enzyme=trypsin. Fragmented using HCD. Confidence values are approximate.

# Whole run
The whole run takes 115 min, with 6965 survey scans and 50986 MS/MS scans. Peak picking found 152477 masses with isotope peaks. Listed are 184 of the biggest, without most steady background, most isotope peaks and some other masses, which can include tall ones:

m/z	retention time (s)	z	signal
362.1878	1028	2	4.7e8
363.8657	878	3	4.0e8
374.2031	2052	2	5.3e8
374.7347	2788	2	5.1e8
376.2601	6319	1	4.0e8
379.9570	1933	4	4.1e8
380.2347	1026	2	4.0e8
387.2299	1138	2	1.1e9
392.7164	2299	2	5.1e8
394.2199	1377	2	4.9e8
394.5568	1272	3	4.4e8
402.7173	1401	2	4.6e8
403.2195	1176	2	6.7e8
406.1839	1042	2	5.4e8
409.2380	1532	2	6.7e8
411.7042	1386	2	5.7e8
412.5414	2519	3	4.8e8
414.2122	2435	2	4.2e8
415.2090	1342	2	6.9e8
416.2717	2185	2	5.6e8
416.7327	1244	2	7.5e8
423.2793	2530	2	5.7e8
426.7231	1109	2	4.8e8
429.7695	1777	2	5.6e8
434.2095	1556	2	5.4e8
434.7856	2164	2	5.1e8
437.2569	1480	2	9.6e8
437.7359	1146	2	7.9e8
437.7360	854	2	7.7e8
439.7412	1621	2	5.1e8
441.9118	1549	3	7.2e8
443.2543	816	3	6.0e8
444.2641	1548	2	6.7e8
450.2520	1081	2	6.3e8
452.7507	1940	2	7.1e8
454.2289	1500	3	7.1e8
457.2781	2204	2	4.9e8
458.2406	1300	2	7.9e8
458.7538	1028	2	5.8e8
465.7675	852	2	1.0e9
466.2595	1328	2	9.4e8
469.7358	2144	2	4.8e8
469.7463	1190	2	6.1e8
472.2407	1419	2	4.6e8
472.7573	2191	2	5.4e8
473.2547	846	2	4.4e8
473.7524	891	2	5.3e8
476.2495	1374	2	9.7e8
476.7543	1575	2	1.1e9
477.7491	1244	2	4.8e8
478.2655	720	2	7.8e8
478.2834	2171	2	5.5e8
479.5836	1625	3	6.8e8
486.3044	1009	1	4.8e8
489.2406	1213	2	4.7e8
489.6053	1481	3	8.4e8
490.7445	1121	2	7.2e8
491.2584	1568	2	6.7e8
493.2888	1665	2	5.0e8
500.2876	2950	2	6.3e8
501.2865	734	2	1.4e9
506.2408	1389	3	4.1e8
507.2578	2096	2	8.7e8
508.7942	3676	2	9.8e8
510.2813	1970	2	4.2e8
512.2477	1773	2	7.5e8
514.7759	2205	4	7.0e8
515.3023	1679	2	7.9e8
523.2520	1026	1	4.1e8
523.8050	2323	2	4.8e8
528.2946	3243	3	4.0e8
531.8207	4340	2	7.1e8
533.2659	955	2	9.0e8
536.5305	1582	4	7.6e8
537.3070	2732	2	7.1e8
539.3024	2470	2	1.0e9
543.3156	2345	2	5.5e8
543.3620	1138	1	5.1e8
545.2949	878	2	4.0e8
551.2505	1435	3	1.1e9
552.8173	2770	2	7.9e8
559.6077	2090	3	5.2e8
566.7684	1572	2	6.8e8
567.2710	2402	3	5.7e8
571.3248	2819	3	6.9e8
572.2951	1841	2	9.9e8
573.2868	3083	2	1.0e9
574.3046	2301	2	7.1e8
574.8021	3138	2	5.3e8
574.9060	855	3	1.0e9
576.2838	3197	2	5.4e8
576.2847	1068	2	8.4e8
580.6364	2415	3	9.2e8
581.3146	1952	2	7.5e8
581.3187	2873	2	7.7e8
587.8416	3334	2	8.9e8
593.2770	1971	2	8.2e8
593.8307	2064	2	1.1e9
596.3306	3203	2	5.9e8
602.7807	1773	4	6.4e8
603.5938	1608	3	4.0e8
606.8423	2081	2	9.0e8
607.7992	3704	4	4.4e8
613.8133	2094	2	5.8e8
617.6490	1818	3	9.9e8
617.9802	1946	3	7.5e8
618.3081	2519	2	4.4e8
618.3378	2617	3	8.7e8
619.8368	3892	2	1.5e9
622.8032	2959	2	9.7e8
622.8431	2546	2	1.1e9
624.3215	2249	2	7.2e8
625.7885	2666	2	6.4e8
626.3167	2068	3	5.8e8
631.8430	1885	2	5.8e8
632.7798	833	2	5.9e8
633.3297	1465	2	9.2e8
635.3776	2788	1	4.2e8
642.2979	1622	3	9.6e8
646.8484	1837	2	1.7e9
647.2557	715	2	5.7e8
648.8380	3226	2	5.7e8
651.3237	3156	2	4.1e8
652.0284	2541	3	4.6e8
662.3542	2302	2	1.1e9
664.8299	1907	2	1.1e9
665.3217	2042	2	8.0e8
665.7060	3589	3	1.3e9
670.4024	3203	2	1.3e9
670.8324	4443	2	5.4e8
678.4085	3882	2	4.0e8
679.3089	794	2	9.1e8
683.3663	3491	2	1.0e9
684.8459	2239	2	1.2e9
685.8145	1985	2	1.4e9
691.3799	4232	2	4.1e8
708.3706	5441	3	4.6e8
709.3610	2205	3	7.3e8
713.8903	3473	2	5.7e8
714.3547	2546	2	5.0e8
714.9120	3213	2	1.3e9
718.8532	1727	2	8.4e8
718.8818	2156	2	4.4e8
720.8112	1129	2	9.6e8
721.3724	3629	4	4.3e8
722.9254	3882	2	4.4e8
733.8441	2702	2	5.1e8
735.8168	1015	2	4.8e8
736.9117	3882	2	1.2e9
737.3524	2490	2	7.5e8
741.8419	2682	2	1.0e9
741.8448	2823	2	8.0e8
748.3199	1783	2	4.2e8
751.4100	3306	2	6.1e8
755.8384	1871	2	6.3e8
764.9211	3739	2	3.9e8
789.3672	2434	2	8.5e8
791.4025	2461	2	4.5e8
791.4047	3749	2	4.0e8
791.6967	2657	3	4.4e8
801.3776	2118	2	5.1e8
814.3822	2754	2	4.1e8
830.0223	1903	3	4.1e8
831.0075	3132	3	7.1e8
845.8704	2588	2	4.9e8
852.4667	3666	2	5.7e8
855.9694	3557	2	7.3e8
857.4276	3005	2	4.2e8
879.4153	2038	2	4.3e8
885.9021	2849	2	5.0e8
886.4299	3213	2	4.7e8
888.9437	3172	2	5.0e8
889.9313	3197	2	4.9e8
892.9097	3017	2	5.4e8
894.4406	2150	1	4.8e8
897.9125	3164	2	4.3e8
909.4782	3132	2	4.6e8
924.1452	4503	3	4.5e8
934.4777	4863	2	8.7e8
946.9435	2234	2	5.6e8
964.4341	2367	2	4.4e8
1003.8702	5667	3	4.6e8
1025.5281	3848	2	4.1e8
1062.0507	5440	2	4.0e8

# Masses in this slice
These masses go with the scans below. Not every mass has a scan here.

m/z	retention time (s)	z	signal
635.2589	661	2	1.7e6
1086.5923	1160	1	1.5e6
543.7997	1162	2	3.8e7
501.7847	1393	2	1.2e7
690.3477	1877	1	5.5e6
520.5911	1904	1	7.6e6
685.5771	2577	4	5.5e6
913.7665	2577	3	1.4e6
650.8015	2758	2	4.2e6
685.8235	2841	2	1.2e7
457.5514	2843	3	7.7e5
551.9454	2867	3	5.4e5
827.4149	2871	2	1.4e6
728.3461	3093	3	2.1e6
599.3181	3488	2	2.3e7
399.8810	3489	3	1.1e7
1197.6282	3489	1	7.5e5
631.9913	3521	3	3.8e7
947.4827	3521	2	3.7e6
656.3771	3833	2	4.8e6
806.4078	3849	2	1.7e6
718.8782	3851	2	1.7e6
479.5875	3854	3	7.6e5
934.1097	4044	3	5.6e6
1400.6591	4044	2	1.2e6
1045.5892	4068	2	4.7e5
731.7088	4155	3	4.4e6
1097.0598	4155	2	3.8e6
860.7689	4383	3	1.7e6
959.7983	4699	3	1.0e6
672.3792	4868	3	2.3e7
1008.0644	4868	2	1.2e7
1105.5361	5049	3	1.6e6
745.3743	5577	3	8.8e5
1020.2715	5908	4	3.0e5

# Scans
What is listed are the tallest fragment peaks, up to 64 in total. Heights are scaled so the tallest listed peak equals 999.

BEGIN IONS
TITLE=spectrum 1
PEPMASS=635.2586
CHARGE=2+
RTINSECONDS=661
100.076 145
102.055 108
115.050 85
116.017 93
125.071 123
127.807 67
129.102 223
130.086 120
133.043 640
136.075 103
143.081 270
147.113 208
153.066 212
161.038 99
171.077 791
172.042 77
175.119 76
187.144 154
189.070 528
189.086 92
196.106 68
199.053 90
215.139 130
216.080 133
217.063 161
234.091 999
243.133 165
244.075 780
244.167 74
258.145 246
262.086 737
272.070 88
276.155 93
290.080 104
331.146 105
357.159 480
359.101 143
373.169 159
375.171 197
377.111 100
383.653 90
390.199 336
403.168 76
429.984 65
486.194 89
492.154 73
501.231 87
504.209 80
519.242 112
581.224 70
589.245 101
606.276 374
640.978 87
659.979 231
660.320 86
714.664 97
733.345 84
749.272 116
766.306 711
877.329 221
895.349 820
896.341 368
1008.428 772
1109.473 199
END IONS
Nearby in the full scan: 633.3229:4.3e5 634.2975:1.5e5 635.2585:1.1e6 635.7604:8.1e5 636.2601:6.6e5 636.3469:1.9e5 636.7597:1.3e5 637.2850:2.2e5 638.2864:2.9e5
ID: C[Carbamidomethyl]TLEC[Carbamidomethyl]SENEK, very high
Labelled peaks:
102.055,immonium E
129.102,y1-H2O+
130.086,y1-NH3+
133.043,a1+
147.113,y1+
187.144,internal TL-CO
215.139,internal TL
234.091,a2+
243.133,internal LE
244.075,b2-H2O+
258.145,y2-H2O+
262.086,b2+
272.070,internal EC[Carbamidomethyl]-H2O
276.155,y2+
290.080,internal EC[Carbamidomethyl]
357.159,b3-H2O+
359.101,internal EC[Carbamidomethyl]S-H2O
373.169,y3-NH3+
375.171,b3+
377.111,internal EC[Carbamidomethyl]S
383.653,y6++
390.199,y3+
403.168,internal LEC[Carbamidomethyl]
501.231,y4-H2O+
504.209,b4+
519.242,y4+
589.245,y5-NH3+
606.276,y5+
749.272,y6-NH3+
766.306,y6+
877.329,y7-H2O+
895.349,y7+
1008.428,y8+
1109.473,y9+

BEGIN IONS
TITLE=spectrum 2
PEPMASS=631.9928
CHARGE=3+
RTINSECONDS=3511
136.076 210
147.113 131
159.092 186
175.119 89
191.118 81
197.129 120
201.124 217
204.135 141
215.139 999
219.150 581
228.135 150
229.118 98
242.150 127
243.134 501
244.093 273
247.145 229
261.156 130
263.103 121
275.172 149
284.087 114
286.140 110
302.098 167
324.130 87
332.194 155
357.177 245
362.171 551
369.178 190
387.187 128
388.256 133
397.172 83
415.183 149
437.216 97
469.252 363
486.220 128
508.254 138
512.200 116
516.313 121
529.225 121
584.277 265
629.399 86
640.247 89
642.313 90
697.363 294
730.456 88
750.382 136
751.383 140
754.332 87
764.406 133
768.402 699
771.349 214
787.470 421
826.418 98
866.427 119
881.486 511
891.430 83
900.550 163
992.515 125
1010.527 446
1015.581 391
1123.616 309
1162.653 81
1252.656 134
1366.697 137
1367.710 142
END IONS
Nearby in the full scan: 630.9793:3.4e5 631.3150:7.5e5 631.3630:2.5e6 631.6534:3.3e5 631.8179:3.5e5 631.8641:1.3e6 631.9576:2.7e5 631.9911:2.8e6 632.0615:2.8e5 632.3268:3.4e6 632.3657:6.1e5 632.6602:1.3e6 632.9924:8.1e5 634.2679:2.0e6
ID: LEGDINELEIALDHANK, very high
Labelled peaks:
147.113,y1+
201.124,internal DI-CO
215.139,a2+
228.135,internal IN
229.118,internal DI
243.134,b2+
244.093,internal NE
261.156,y2+
284.087,internal EGD-H2O
286.140,internal GDI
302.098,internal EGD
324.130,internal DHA
332.194,y3+
357.177,internal INE
387.187,a4+
397.172,b4-H2O+
415.183,b4+
437.216,internal ALDH
469.252,y4+
486.220,internal NELE
584.277,y5+
642.313,b6+
697.363,y6+
754.332,b7-NH3+
768.402,y7+
771.349,b7+
826.418,y15++
866.427,b8-H2O+
881.486,y8+
992.515,y9-H2O+
1010.527,y9+
1123.616,y10+
1252.656,y11+
1366.697,y12+
1367.710,y12+ isotope

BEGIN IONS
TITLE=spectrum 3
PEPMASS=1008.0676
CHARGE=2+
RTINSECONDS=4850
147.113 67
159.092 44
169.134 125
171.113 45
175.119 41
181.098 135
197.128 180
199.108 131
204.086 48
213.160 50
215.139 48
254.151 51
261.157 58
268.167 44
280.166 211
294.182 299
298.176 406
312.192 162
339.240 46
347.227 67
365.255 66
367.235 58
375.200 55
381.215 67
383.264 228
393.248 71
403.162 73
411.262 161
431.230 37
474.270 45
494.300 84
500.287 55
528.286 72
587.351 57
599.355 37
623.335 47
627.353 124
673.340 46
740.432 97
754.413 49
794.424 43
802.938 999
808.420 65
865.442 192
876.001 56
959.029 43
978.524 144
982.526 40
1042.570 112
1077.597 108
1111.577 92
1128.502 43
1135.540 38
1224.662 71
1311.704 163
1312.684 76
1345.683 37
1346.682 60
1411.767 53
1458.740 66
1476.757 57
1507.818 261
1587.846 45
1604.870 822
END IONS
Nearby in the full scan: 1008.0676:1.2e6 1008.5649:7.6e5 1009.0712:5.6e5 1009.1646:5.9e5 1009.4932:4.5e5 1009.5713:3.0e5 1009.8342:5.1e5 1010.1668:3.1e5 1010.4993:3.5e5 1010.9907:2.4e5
ID: VPTLPPVSFVIGGQEFSLK, very high
Labelled peaks:
147.113,y1+
169.134,a2+
171.113,internal IG
181.098,internal PT-H2O
197.128,b2+
199.108,internal PT
213.160,internal VI
215.139,internal TL
280.166,b3-H2O+
294.182,internal PPV
298.176,b3+
312.192,internal PTL
347.227,y3+
381.215,internal PPVS
383.264,a4+
393.248,b4-H2O+
411.262,b4+
431.230,internal PVSF
494.300,y4+
528.286,internal PPVSF
587.351,b6-H2O+
623.335,y5+
627.353,internal PPVSFV
754.413,y14++
794.424,y15-NH3++
802.938,y15++
808.420,y7+
865.442,y8+
978.524,y9+
1077.597,y10+
1224.662,y11+
1311.704,y12+
1507.818,y14+
1587.846,y15-NH3+
1604.870,y15+

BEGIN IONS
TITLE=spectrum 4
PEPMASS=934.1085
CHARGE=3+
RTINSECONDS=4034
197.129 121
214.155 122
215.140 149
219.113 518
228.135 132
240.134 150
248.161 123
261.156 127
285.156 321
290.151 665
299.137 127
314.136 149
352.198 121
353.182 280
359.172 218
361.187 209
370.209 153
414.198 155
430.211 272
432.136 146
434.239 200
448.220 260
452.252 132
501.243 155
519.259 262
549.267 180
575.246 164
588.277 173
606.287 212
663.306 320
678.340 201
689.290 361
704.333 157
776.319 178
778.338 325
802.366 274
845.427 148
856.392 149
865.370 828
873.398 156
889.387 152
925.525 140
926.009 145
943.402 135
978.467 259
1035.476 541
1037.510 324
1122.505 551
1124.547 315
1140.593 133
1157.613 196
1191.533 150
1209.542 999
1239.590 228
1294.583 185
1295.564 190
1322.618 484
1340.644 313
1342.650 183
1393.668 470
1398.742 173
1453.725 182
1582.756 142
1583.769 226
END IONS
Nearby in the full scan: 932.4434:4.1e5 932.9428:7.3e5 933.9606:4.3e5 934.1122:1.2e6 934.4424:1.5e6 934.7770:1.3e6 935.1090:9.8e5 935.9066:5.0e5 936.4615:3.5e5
ID: AFAASASPDTFNNLAISSGISDNDWTK, very high
Labelled peaks:
219.113,b2+
228.135,internal NL
248.161,y2+
290.151,b3+
314.136,internal PDT
361.187,b4+
430.211,b5-H2O+
432.136,internal SDND
434.239,y3+
448.220,b5+
501.243,b6-H2O+
519.259,b6+
549.267,y4+
575.246,internal PDTFN
588.277,b7-H2O+
606.287,b7+
663.306,y5+
689.290,internal PDTFNN
778.338,y6+
865.370,y7+
978.467,y8+
1035.476,y9+
1122.505,y10+
1191.533,y11-H2O+
1209.542,y11+
1294.583,b13+
1322.618,y12+
1393.668,y13+
Looks chimeric with: NGIELTDSPYVVLC[Carbamidomethyl]MR, 2+, precursor 933.96. Ions: b3+ 285.156, b4+ 414.198, y5+ 678.340, y10+ 1239.590, y11+ 1340.644, y12+ 1453.725, y13+ 1582.756

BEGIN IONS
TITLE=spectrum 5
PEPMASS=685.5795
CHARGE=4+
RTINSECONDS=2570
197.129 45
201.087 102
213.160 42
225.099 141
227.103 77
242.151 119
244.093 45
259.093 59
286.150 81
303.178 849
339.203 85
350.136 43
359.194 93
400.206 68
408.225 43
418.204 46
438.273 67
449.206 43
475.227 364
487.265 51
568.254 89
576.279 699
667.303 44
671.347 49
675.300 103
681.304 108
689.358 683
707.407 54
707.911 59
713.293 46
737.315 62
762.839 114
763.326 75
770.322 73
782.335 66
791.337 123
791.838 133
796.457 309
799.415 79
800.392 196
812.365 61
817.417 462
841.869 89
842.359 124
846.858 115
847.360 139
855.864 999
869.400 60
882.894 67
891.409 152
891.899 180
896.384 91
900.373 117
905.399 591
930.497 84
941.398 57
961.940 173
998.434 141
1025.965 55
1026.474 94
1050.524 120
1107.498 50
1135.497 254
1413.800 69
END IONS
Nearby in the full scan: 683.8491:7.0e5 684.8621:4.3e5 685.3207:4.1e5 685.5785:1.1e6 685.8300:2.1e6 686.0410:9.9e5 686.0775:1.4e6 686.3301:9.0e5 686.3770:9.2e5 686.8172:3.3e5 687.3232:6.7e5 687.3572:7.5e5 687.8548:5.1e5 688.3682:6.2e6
ID: HSC[Carbamidomethyl]NGTIVEHPEYGEVIQLTGDQR, very high
Labelled peaks:
213.160,internal IV
225.099,b2+
227.103,internal PE
242.151,internal IQ
244.093,internal DQ
286.150,y2-NH3+
303.178,y2+
350.136,internal EYG
400.206,y7-H2O++
418.204,y3+
449.206,internal YGEV
475.227,y4+
568.254,b10++
576.279,y5+
671.347,y6-H2O+
675.300,internal PEYGEV
681.304,b12++
689.358,y6+
762.839,b13++
770.322,b7+
782.335,b14-H2O++
791.337,b14++
791.838,b14++ isotope
799.415,y7-H2O+
800.392,y7-NH3+
817.417,y7+
846.858,b15-H2O++
847.360,b15-NH3++
855.864,b15++
869.400,b8+
896.384,b16-H2O++
905.399,b16++
930.497,y8+
961.940,b17++
998.434,b9+
1025.965,b18++
1026.474,b18++ isotope
1107.498,a10+
1135.497,b10+

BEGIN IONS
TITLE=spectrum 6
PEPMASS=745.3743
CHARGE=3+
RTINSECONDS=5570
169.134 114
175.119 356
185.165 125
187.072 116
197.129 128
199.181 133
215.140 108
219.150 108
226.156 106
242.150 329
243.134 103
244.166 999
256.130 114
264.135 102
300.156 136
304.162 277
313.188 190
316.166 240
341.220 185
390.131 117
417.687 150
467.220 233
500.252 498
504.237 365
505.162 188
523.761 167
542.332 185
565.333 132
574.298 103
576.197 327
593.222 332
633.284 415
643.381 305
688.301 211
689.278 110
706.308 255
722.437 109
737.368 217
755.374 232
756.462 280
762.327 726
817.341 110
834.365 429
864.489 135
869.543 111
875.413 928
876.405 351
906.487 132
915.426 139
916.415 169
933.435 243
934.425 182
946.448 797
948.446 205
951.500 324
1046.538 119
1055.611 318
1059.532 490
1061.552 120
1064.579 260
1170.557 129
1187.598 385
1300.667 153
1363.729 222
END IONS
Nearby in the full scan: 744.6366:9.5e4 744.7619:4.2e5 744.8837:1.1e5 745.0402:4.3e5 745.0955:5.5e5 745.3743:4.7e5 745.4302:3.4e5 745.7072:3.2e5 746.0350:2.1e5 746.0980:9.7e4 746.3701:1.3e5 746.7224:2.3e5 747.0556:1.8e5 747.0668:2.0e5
ID: QYDDAIQVLQLALEEAEER selected as M+1, very high
Labelled peaks:
175.119,y1+
187.072,internal DA
215.140,internal LE-CO
242.150,internal IQ
243.134,internal LE
264.135,a2+
300.156,internal DAI
304.162,y2+
313.188,internal AIQ
341.220,internal IQV
390.131,b3-NH3+
504.237,y4+
505.162,b4-NH3+
576.197,b5-NH3+
593.222,b5+
633.284,y5+
688.301,b6-H2O+
689.278,b6-NH3+
706.308,b6+
762.327,y6+
817.341,b7-NH3+
834.365,b7+
875.413,y7+
915.426,b8-H2O+
916.415,b8-NH3+
933.435,b8+
946.448,y8+
1059.532,y9+
1170.557,y10-NH3+
1187.598,y10+
1300.667,y11+

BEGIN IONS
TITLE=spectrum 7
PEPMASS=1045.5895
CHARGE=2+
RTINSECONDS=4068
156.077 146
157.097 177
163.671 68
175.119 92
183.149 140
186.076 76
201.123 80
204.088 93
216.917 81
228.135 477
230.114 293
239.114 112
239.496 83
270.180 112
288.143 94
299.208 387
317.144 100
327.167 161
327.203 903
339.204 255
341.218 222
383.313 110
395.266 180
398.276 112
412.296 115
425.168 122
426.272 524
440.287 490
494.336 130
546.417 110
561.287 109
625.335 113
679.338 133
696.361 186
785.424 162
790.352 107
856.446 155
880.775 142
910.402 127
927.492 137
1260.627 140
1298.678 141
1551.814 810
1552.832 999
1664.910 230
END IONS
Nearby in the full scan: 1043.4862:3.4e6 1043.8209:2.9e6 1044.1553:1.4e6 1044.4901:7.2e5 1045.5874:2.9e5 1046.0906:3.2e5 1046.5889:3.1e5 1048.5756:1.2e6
ID: VGAVVIPLNTGAAAAGIAAYYK, high
Labelled peaks:
157.097,b2+
228.135,b3+
230.114,internal TGA
270.180,internal AVV
299.208,a4+
327.203,b4+
398.276,a5+
426.272,b5+
785.424,y7+
856.446,y8+
927.492,y9+
1551.814,y16+
1664.910,y17+

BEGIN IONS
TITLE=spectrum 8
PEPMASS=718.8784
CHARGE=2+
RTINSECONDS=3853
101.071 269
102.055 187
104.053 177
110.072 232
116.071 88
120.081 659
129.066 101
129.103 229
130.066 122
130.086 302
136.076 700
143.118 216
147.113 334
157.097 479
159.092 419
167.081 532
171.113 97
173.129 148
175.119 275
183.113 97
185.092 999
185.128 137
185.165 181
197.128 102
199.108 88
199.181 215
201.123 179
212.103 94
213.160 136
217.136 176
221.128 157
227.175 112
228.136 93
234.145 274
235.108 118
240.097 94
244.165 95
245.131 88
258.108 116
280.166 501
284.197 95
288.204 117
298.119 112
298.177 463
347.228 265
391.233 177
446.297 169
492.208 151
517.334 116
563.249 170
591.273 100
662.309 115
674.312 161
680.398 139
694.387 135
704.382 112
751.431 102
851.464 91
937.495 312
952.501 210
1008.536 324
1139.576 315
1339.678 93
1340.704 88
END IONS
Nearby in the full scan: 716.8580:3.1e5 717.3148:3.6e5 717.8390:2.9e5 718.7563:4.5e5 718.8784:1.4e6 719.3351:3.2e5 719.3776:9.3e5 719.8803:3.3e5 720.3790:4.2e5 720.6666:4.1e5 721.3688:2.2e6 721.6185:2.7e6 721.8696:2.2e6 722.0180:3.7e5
ID: PSIMADAAYAVLSK, very high
Labelled peaks:
104.053,immonium M
129.103,y1-H2O+
130.086,y1-NH3+
136.076,immonium Y
143.118,internal AV-CO
147.113,y1+
157.097,a2+
167.081,b2-H2O+
171.113,internal AV
173.129,internal SI-CO
183.113,internal SI-H2O
185.092,b2+
185.165,internal VL-CO
201.123,internal SI
213.160,internal VL
217.136,internal IM-CO
234.145,y2+
235.108,internal AY
245.131,internal IM
258.108,internal ADA
280.166,b3-H2O+
284.197,internal AVL
298.177,b3+
347.228,y3+
446.297,y4+
517.334,y5+
680.398,y6+
751.431,y7+
937.495,y9+
1008.536,y10+
1139.576,y11+

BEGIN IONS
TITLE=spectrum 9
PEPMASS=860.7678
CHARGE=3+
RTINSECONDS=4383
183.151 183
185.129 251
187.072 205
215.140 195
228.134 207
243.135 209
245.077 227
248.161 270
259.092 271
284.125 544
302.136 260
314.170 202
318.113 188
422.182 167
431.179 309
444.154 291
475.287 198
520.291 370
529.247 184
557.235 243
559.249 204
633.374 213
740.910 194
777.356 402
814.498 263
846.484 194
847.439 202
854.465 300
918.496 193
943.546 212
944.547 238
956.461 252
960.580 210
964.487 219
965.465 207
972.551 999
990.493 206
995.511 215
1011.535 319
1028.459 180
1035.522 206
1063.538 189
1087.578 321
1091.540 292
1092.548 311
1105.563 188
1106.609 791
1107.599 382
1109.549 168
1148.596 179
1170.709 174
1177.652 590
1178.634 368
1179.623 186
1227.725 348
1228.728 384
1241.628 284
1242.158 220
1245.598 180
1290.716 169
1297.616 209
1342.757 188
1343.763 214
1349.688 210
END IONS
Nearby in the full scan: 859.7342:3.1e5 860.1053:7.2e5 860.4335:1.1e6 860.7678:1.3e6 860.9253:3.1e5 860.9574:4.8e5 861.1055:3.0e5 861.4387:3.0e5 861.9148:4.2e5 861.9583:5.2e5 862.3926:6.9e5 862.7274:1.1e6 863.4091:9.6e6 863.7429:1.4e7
ID: LAELNDSVNVQVSTDELTEEFVK selected as M+1, low
Labelled peaks:
185.129,b2+
314.170,b3+
956.461,b9+
1109.549,y9+
1297.616,y11+

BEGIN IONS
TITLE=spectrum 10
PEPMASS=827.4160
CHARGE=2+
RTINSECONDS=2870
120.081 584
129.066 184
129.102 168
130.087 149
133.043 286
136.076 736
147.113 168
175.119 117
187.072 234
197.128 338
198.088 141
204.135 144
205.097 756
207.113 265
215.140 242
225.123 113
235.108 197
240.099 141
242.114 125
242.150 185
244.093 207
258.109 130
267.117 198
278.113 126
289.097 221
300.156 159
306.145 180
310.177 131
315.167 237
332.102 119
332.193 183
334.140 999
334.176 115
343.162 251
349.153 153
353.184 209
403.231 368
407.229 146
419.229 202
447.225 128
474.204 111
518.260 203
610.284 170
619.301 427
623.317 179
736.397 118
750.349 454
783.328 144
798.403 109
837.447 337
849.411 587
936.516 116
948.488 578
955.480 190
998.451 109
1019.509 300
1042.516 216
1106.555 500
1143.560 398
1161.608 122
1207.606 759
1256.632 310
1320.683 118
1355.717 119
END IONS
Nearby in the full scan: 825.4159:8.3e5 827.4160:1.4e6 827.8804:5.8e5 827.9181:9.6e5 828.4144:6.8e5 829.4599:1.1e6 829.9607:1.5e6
ID: FGEITSAVVMTDAQGK, very high
Labelled peaks:
120.081,immonium F
129.102,y1-H2O+
130.087,y1-NH3+
147.113,y1+
187.072,internal GE
197.128,internal IT-H2O
204.135,y2+
205.097,b2+
215.140,internal IT
300.156,internal GEI
306.145,a3+
315.167,y3-NH3+
332.193,y3+
334.140,b3+
403.231,y4+
419.229,a4+
447.225,b4+
518.260,y5+
619.301,y6+
750.349,y7+
849.411,y8+
948.488,y9+
1019.509,y10+
1106.555,y11+
1207.606,y12+
1320.683,y13+

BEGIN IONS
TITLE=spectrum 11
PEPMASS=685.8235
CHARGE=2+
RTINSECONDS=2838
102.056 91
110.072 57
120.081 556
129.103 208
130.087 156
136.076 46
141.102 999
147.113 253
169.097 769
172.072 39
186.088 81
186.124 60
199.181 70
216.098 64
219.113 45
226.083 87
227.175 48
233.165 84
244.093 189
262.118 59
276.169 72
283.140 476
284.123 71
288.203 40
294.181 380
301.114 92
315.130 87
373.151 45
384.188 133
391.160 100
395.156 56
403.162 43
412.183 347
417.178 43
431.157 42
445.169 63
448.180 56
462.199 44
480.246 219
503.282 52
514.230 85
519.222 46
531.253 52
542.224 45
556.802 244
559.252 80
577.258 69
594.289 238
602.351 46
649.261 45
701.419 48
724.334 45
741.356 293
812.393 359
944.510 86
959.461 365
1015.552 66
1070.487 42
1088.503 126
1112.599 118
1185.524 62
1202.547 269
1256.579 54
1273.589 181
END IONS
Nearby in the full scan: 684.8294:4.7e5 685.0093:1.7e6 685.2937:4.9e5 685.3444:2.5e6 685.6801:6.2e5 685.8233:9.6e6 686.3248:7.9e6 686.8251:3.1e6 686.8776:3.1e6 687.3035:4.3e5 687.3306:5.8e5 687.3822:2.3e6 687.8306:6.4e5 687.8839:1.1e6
ID: PANEFAFNGEFK, high
Labelled peaks:
102.056,immonium E
120.081,immonium F
129.103,y1-H2O+
130.087,y1-NH3+
141.102,a2+
147.113,y1+
169.097,b2+
172.072,internal NG
186.088,internal AN
216.098,internal NE-CO
219.113,internal FA
226.083,internal NE-H2O
244.093,internal NE
262.118,internal FN
276.169,y2-H2O+
283.140,b3+
294.181,y2+
301.114,internal NGE
315.130,internal ANE
373.151,internal NEF-H2O
384.188,a4+
391.160,internal NEF
395.156,b4-NH3+
412.183,b4+
448.180,internal FNGE
462.199,internal ANEF
480.246,y4+
531.253,a5+
542.224,b5-NH3+
559.252,b5+
577.258,y5-NH3+
594.289,y5+
724.334,y6-NH3+
741.356,y6+
812.393,y7+
959.461,y8+
1070.487,y9-H2O+
1088.503,y9+
1185.524,y10-NH3+
1202.547,y10+
1273.589,y11+

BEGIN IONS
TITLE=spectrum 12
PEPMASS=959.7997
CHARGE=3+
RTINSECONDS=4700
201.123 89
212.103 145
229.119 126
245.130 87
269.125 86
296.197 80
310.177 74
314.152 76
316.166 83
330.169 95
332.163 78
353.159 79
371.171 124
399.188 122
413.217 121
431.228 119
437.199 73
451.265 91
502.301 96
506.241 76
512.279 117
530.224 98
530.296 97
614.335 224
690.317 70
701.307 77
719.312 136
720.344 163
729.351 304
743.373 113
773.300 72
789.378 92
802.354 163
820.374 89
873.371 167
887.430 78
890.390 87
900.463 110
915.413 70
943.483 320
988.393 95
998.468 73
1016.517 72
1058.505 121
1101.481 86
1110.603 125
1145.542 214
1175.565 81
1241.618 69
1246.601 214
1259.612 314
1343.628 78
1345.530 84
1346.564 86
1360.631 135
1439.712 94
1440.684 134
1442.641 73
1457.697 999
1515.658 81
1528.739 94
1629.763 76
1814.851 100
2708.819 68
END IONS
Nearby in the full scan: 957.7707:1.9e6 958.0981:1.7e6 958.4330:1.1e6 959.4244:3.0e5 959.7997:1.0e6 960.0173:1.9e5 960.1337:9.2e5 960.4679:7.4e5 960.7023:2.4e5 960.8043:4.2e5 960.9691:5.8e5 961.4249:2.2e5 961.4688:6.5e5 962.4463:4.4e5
ID: VSFPVPSWYGQTAPNTSDSLEYYLR, very high
Labelled peaks:
201.123,internal SL
212.103,internal PN
245.130,internal FP
314.152,internal SFP-H2O
316.166,b3-H2O+
332.163,internal SFP
353.159,internal PSW-H2O
371.171,internal PSW
413.217,b4-H2O+
431.228,b4+
451.265,y3+
502.301,a5+
512.279,b5-H2O+
530.296,b5+
614.335,y4+
719.312,internal PSWYGQ
720.344,y12-H2O++
729.351,y12++
743.373,y5+
900.463,b8+
943.483,y7+
1058.505,y8+
1145.542,y9+
1246.601,y10+
1343.628,y11-NH3+
1360.631,y11+
1440.684,y12-NH3+
1457.697,y12+
1528.739,y13+
1629.763,y14+
1814.851,y16+

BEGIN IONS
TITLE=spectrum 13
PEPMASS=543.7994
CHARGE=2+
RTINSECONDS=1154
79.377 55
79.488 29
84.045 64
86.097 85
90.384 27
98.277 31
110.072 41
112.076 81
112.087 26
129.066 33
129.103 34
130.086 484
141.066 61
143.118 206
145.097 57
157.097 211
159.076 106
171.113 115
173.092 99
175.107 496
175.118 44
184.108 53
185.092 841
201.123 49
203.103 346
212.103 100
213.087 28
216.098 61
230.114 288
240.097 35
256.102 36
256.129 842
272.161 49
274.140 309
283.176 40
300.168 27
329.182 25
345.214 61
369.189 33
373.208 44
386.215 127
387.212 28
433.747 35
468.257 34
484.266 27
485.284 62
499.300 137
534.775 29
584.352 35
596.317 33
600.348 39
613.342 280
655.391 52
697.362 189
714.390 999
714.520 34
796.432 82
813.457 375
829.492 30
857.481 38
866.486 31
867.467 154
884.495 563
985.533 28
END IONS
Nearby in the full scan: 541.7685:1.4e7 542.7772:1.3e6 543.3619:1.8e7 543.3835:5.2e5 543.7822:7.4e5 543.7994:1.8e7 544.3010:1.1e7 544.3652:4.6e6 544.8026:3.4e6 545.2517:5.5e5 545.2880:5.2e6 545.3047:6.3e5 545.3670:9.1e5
ID: QTIRNTPEK, high; QTRINTPEK, very low
The peaks leave doubt about the order of one residue pair.
Labelled peaks for the first candidate:
84.045,immonium E-H2O
86.097,immonium L/I
112.087,immonium R-NH3
129.103,y1-H2O+
130.086,y1-NH3+
212.103,b2-H2O+
213.087,b2-NH3+
230.114,b2+
373.208,y3+
485.284,internal TIRN
499.300,b4+
596.317,b5-NH3+
613.342,b5+
697.362,b6-NH3+
714.390,b6+
857.481,y7+

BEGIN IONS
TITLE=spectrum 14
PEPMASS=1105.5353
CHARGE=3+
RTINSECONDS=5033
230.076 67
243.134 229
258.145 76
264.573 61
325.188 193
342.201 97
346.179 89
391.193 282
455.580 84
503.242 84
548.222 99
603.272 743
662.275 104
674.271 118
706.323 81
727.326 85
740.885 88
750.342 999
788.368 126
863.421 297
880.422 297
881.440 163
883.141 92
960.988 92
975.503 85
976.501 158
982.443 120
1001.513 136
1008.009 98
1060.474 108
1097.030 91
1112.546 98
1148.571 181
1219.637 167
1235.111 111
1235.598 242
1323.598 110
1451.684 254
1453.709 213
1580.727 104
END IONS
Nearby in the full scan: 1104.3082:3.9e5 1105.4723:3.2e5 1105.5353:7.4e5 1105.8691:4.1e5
ID: IEVETESPLNPTFYLQSESGDLIFPDTDR selected as M+2, high
Labelled peaks:
243.134,b2+
325.188,internal PLN
342.201,b3+
346.179,internal PTF
391.193,y3+
603.272,y5+
750.342,y6+
788.368,b7+
863.421,y7+
976.501,y8+
1112.546,b10+
1148.571,y10+
1235.598,y11+
1451.684,y13+

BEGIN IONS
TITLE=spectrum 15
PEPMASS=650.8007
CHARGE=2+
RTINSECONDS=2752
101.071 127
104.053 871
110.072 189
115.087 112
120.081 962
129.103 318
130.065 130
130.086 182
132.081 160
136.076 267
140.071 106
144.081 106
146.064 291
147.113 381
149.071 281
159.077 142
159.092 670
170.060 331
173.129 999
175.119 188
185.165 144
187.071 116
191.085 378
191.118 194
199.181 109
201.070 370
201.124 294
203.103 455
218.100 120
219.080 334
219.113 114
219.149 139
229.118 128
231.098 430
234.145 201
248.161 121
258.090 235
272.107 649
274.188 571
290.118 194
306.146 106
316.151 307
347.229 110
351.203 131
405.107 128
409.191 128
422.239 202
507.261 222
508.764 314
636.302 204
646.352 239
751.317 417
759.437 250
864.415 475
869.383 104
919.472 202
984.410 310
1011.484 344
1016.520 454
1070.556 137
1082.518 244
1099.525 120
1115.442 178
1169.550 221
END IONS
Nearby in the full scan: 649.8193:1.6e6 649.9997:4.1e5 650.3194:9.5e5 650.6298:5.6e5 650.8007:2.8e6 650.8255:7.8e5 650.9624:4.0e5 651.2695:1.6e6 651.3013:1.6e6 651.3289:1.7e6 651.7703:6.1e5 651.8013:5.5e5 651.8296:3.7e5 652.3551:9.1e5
ID: MSAFLDEC[Carbamidomethyl]LSK, very high
Labelled peaks:
104.053,immonium M
120.081,immonium F
129.103,y1-H2O+
130.086,y1-NH3+
147.113,y1+
191.085,a2+
201.070,b2-H2O+
219.080,b2+
234.145,y2+
272.107,b3-H2O+
290.118,b3+
306.146,internal SAF
347.229,y3+
405.107,internal DEC[Carbamidomethyl]
507.261,y4+
636.302,y5+
864.415,y7+
1011.484,y8+
1082.518,y9+
1169.550,y10+
Looks chimeric with: WMDDNSMAGFK, 2+, precursor 651.27. Ions: y3+ 351.203, y4+ 422.239, y8+ 869.383, y9+ 984.410

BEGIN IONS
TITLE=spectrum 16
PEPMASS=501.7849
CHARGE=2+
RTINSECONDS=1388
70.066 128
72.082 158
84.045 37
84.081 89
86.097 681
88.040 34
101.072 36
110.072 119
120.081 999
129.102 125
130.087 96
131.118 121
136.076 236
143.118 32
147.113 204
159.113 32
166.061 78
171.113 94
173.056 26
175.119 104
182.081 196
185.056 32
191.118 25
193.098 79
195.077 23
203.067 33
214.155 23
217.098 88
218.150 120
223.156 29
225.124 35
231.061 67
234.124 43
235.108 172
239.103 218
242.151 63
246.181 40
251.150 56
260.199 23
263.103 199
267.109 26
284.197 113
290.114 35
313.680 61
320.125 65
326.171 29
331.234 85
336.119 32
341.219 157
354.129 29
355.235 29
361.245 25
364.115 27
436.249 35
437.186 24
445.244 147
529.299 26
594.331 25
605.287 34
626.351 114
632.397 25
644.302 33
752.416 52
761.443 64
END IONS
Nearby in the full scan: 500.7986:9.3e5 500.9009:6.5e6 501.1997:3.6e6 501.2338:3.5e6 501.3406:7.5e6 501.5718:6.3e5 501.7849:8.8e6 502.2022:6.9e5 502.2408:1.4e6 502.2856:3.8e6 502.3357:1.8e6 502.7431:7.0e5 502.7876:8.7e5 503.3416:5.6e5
ID: IHETLYVK, moderate
Labelled peaks:
72.082,immonium V
84.045,immonium E-H2O
84.081,immonium K-NH3
86.097,immonium L/I
110.072,immonium H
129.102,y1-H2O+
130.087,y1-NH3+
136.076,immonium Y
147.113,y1+
223.156,a2+
246.181,y2+
251.150,b2+
445.244,y7++
594.331,b5+
752.416,y6+

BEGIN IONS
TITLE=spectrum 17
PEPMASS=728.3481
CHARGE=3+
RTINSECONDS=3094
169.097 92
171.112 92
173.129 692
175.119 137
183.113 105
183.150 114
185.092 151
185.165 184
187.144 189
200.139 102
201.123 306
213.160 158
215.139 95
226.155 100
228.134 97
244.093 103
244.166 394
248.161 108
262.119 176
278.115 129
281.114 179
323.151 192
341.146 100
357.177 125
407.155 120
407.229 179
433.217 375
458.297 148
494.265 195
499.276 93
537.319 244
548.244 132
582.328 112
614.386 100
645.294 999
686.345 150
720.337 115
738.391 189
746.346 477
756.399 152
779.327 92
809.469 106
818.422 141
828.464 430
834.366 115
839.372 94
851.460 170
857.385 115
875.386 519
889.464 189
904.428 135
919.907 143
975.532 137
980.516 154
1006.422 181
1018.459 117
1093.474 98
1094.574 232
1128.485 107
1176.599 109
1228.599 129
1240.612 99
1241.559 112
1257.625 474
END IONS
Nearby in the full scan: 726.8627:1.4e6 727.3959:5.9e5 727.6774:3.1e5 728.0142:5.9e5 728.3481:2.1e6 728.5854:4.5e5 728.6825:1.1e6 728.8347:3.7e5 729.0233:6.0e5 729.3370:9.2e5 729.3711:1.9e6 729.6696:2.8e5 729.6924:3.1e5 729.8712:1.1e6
ID: KPDQIFVFNSMETPDNSGR selected as M+1, very high
Labelled peaks:
175.119,y1+
226.155,b2+
323.151,y6++
341.146,internal PDQ
357.177,internal DQI
433.217,y4+
548.244,y5+
582.328,b5+
645.294,y6+
746.346,y7+
828.464,b7+
875.386,y8+
975.532,b8+
1006.422,y9+
1018.459,y18-H2O++
1093.474,y10+
1176.599,b10+

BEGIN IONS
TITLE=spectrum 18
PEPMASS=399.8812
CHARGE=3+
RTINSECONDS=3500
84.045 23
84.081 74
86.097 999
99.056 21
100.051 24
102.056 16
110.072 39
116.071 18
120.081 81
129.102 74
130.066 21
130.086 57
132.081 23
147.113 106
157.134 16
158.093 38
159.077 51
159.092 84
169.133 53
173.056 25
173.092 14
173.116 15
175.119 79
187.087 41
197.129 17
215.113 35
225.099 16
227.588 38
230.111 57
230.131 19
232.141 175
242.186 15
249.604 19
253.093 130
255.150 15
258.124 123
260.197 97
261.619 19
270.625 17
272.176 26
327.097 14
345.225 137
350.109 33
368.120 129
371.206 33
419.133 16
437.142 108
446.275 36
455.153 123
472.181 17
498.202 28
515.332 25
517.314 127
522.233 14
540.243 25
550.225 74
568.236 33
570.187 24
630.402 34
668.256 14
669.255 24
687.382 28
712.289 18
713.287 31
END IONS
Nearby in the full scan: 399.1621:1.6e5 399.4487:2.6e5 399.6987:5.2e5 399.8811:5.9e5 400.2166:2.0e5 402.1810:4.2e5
ID: DHDSIIAWLK, very high
Labelled peaks:
84.081,immonium K-NH3
86.097,immonium L/I
110.072,immonium H
129.102,y1-H2O+
130.086,y1-NH3+
147.113,y1+
159.092,immonium W
225.099,a2+
230.131,internal AW-CO
242.186,y2-H2O+
253.093,b2+
258.124,internal AW
260.197,y2+
350.109,b3-H2O+
368.120,b3+
371.206,internal IAW
437.142,b4-H2O+
446.275,y3+
455.153,b4+
517.314,y4+
540.243,a5+
550.225,b5-H2O+
568.236,b5+
630.402,y5+

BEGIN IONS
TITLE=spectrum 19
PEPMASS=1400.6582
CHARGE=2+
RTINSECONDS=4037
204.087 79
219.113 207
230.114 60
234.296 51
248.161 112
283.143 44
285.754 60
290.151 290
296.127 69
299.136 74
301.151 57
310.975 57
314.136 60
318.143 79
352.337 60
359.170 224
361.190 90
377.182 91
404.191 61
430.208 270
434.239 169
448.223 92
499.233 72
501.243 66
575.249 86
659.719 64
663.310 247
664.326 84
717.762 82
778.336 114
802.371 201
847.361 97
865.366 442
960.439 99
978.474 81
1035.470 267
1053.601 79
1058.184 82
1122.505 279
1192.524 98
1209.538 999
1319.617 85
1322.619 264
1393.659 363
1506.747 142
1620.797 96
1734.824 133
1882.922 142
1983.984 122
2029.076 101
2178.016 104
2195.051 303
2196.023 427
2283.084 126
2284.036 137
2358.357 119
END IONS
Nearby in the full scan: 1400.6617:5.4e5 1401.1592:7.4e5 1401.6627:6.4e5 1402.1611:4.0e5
Same neutral mass as scan 4, at another charge and at about the same time. Shared peaks include that scan's y5+, y6+, y7+, y9+, y10+, y11+, y12+ and y13+.
ID: AFAASASPDTFNNLAISSGISDNDWTK, very high
Labelled peaks:
219.113,b2+
230.114,internal AAS
248.161,y2+
290.151,b3+
296.127,internal PDT-H2O
301.151,internal AASA
314.136,internal PDT
361.190,b4+
377.182,internal FAAS
430.208,b5-H2O+
434.239,y3+
448.223,b5+
501.243,b6-H2O+
575.249,internal PDTFN
663.310,y5+
778.336,y6+
847.361,y7-H2O+
865.366,y7+
960.439,y8-H2O+
1035.470,y9+
1122.505,y10+
1192.524,y11-NH3+
1209.538,y11+
1322.619,y12+
1393.659,y13+
1506.747,y14+
1620.797,y15+
1734.824,y16+
2178.016,y20-NH3+
2195.051,y20+

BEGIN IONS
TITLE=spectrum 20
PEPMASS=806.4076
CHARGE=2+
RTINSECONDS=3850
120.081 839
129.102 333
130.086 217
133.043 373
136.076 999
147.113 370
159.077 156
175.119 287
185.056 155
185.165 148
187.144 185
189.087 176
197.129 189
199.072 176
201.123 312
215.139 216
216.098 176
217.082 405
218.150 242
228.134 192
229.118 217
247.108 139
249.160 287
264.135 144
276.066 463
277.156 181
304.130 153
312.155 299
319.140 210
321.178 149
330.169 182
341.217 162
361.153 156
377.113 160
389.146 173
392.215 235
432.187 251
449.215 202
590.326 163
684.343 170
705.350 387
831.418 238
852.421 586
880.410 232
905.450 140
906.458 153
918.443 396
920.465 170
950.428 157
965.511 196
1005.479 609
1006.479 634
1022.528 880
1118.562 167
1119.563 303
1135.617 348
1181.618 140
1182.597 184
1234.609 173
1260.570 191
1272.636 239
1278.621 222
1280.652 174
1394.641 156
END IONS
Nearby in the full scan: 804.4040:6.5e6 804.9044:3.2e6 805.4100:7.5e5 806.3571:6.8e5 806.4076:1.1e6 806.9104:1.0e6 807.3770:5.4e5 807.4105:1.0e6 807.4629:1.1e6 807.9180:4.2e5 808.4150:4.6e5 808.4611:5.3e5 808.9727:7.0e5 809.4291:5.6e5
ID: ASNGFLGLFGNAAASSK, high
Labelled peaks:
120.081,immonium F
129.102,y1-H2O+
130.086,y1-NH3+
147.113,y1+
159.077,b2+
319.140,internal NGF
321.178,y3+
392.215,y4+
705.350,y8+
852.421,y9+
965.511,y10+
1022.528,y11+
1135.617,y12+

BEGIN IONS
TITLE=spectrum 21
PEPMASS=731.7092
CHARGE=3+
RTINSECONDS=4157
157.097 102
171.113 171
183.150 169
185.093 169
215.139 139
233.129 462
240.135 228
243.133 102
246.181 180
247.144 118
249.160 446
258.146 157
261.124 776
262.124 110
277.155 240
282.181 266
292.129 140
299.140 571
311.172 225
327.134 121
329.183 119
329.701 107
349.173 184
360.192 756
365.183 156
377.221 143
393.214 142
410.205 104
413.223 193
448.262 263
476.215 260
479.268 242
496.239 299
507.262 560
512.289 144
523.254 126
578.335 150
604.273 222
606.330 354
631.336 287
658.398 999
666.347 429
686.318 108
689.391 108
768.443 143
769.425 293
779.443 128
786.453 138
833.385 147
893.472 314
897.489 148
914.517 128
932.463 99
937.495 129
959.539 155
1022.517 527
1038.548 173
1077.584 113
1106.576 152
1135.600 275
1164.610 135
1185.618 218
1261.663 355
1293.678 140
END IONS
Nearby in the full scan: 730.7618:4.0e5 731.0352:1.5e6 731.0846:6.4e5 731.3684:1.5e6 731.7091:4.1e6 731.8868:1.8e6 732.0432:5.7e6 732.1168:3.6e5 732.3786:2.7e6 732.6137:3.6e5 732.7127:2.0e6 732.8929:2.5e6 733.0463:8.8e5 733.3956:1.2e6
ID: YYPYVFVPSYQQPIAMVK, very high
Labelled peaks:
246.181,y2+
282.181,internal PIA
299.140,a2+
327.134,b2+
329.701,y6++
360.192,y3-NH3+
377.221,y3+
410.205,internal YVF
413.223,internal PIAM
448.262,y4+
476.215,internal PSYQ
507.262,internal PYVF
512.289,internal PIAMV
523.254,internal YPYV
604.273,internal PSYQQ
606.330,internal PYVFV
631.336,y11++
658.398,y6+
686.318,b5+
769.425,y7-NH3+
786.453,y7+
833.385,b6+
897.489,y8-NH3+
914.517,y8+
932.463,b7+
1077.584,y9+
1164.610,y10+
1261.663,y11+
Looks chimeric with: GLSALENLGLFSDK, 2+, precursor 732.39. Ions: b2+ 171.113, b3+ 258.146, b4+ 329.183, y3+ 349.173, y4+ 496.239, y6+ 666.347, y8+ 893.472, y9+ 1022.517, y10+ 1135.600, y12+ 1293.678

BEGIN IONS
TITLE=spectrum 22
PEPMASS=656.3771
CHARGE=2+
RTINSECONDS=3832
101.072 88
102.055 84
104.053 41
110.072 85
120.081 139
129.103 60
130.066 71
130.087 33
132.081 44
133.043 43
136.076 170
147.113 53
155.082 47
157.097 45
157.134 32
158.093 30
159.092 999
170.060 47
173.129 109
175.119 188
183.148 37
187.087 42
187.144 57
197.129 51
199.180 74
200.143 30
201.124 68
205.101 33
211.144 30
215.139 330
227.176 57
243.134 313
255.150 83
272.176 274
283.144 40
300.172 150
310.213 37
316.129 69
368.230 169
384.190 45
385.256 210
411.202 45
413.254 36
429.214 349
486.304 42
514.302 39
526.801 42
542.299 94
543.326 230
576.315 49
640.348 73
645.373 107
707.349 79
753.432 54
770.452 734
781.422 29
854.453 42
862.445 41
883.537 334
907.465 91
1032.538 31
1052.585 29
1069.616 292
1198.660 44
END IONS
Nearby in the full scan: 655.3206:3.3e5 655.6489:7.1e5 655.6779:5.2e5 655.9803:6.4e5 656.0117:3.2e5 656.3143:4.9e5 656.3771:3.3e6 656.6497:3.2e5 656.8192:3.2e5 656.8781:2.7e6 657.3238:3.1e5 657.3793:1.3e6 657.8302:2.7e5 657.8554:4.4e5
ID: LEWLLNGTPLR, very high
Labelled peaks:
102.055,immonium E
158.093,y1-NH3+
159.092,immonium W
175.119,y1+
183.148,internal PL-CO
199.180,internal LL-CO
211.144,internal PL
215.139,a2+
227.176,internal LL
243.134,b2+
272.176,internal WL-CO
300.172,internal WL
316.129,internal EW
368.230,y3-NH3+
385.256,y3+
411.202,b3-H2O+
413.254,internal WLL
429.214,b3+
486.304,y4+
514.302,a4+
526.801,y9-NH3++
542.299,b4+
543.326,y5+
640.348,y6-NH3+
753.432,y7-NH3+
770.452,y7+
883.537,y8+
1052.585,y9-NH3+
1069.616,y9+
1198.660,y10+

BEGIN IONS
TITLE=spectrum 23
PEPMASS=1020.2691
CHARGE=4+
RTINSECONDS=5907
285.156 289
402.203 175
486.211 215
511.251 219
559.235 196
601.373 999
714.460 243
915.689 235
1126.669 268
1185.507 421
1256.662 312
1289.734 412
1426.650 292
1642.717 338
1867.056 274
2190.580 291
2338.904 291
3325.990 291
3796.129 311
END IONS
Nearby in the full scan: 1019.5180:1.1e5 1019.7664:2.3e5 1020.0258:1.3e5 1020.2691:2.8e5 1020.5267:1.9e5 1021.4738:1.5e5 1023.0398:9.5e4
ID: SFIYGN[Deamidated]DSAEPSSEHVVQVAQLAQEVYNANILPMLIK selected as M+2, very low; SFIYGNDSAEPSSEHVVQVAQLAQEVYNANILPMLIK selected as M+3, very low; SFIYGNDSAEPSSEHVVQVAQLAQ[Deamidated]EVYNANILPMLIK selected as M+2, very low; SFIYGNDSAEPSSEHVVQVAQ[Deamidated]LAQEVYNANILPMLIK selected as M+2, very low
Deamidation and a 13C precursor both add about 1 Da.
Labelled peaks for the first candidate:
511.251,b4+
601.373,y5+
714.460,y6+
1126.669,y10+
1289.734,y11+

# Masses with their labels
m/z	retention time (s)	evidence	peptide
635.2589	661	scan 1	C[Carbamidomethyl]TLEC[Carbamidomethyl]SENEK
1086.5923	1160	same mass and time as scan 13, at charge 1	QTIRNTPEK
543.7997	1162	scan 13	QTIRNTPEK
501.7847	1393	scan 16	IHETLYVK (uncertain)
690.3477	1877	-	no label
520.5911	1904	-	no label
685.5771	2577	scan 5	HSC[Carbamidomethyl]NGTIVEHPEYGEVIQLTGDQR
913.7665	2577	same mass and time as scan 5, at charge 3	HSC[Carbamidomethyl]NGTIVEHPEYGEVIQLTGDQR
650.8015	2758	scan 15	MSAFLDEC[Carbamidomethyl]LSK
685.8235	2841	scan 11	PANEFAFNGEFK
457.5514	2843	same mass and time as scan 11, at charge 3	PANEFAFNGEFK
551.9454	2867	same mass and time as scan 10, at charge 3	FGEITSAVVMTDAQGK
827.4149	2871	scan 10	FGEITSAVVMTDAQGK
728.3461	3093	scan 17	KPDQIFVFNSMETPDNSGR selected as M+1
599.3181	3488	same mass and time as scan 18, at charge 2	DHDSIIAWLK
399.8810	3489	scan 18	DHDSIIAWLK
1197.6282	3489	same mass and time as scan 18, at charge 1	DHDSIIAWLK
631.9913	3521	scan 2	LEGDINELEIALDHANK
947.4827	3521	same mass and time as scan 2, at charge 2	LEGDINELEIALDHANK
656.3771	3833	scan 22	LEWLLNGTPLR
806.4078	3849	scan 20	ASNGFLGLFGNAAASSK
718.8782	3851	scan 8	PSIMADAAYAVLSK
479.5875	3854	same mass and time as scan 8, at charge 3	PSIMADAAYAVLSK
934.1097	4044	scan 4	AFAASASPDTFNNLAISSGISDNDWTK
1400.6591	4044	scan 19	AFAASASPDTFNNLAISSGISDNDWTK
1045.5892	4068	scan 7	VGAVVIPLNTGAAAAGIAAYYK
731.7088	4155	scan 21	YYPYVFVPSYQQPIAMVK
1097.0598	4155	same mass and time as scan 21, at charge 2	YYPYVFVPSYQQPIAMVK
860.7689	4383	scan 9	LAELNDSVNVQVSTDELTEEFVK selected as M+1 (only a guess)
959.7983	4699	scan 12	VSFPVPSWYGQTAPNTSDSLEYYLR
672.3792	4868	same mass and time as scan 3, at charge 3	VPTLPPVSFVIGGQEFSLK
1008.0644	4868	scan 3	VPTLPPVSFVIGGQEFSLK
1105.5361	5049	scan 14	IEVETESPLNPTFYLQSESGDLIFPDTDR selected as M+2
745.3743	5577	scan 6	QYDDAIQVLQLALEEAEER selected as M+1
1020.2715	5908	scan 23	SFIYGN[Deamidated]DSAEPSSEHVVQVAQLAQEVYNANILPMLIK selected as M+2 (only a guess)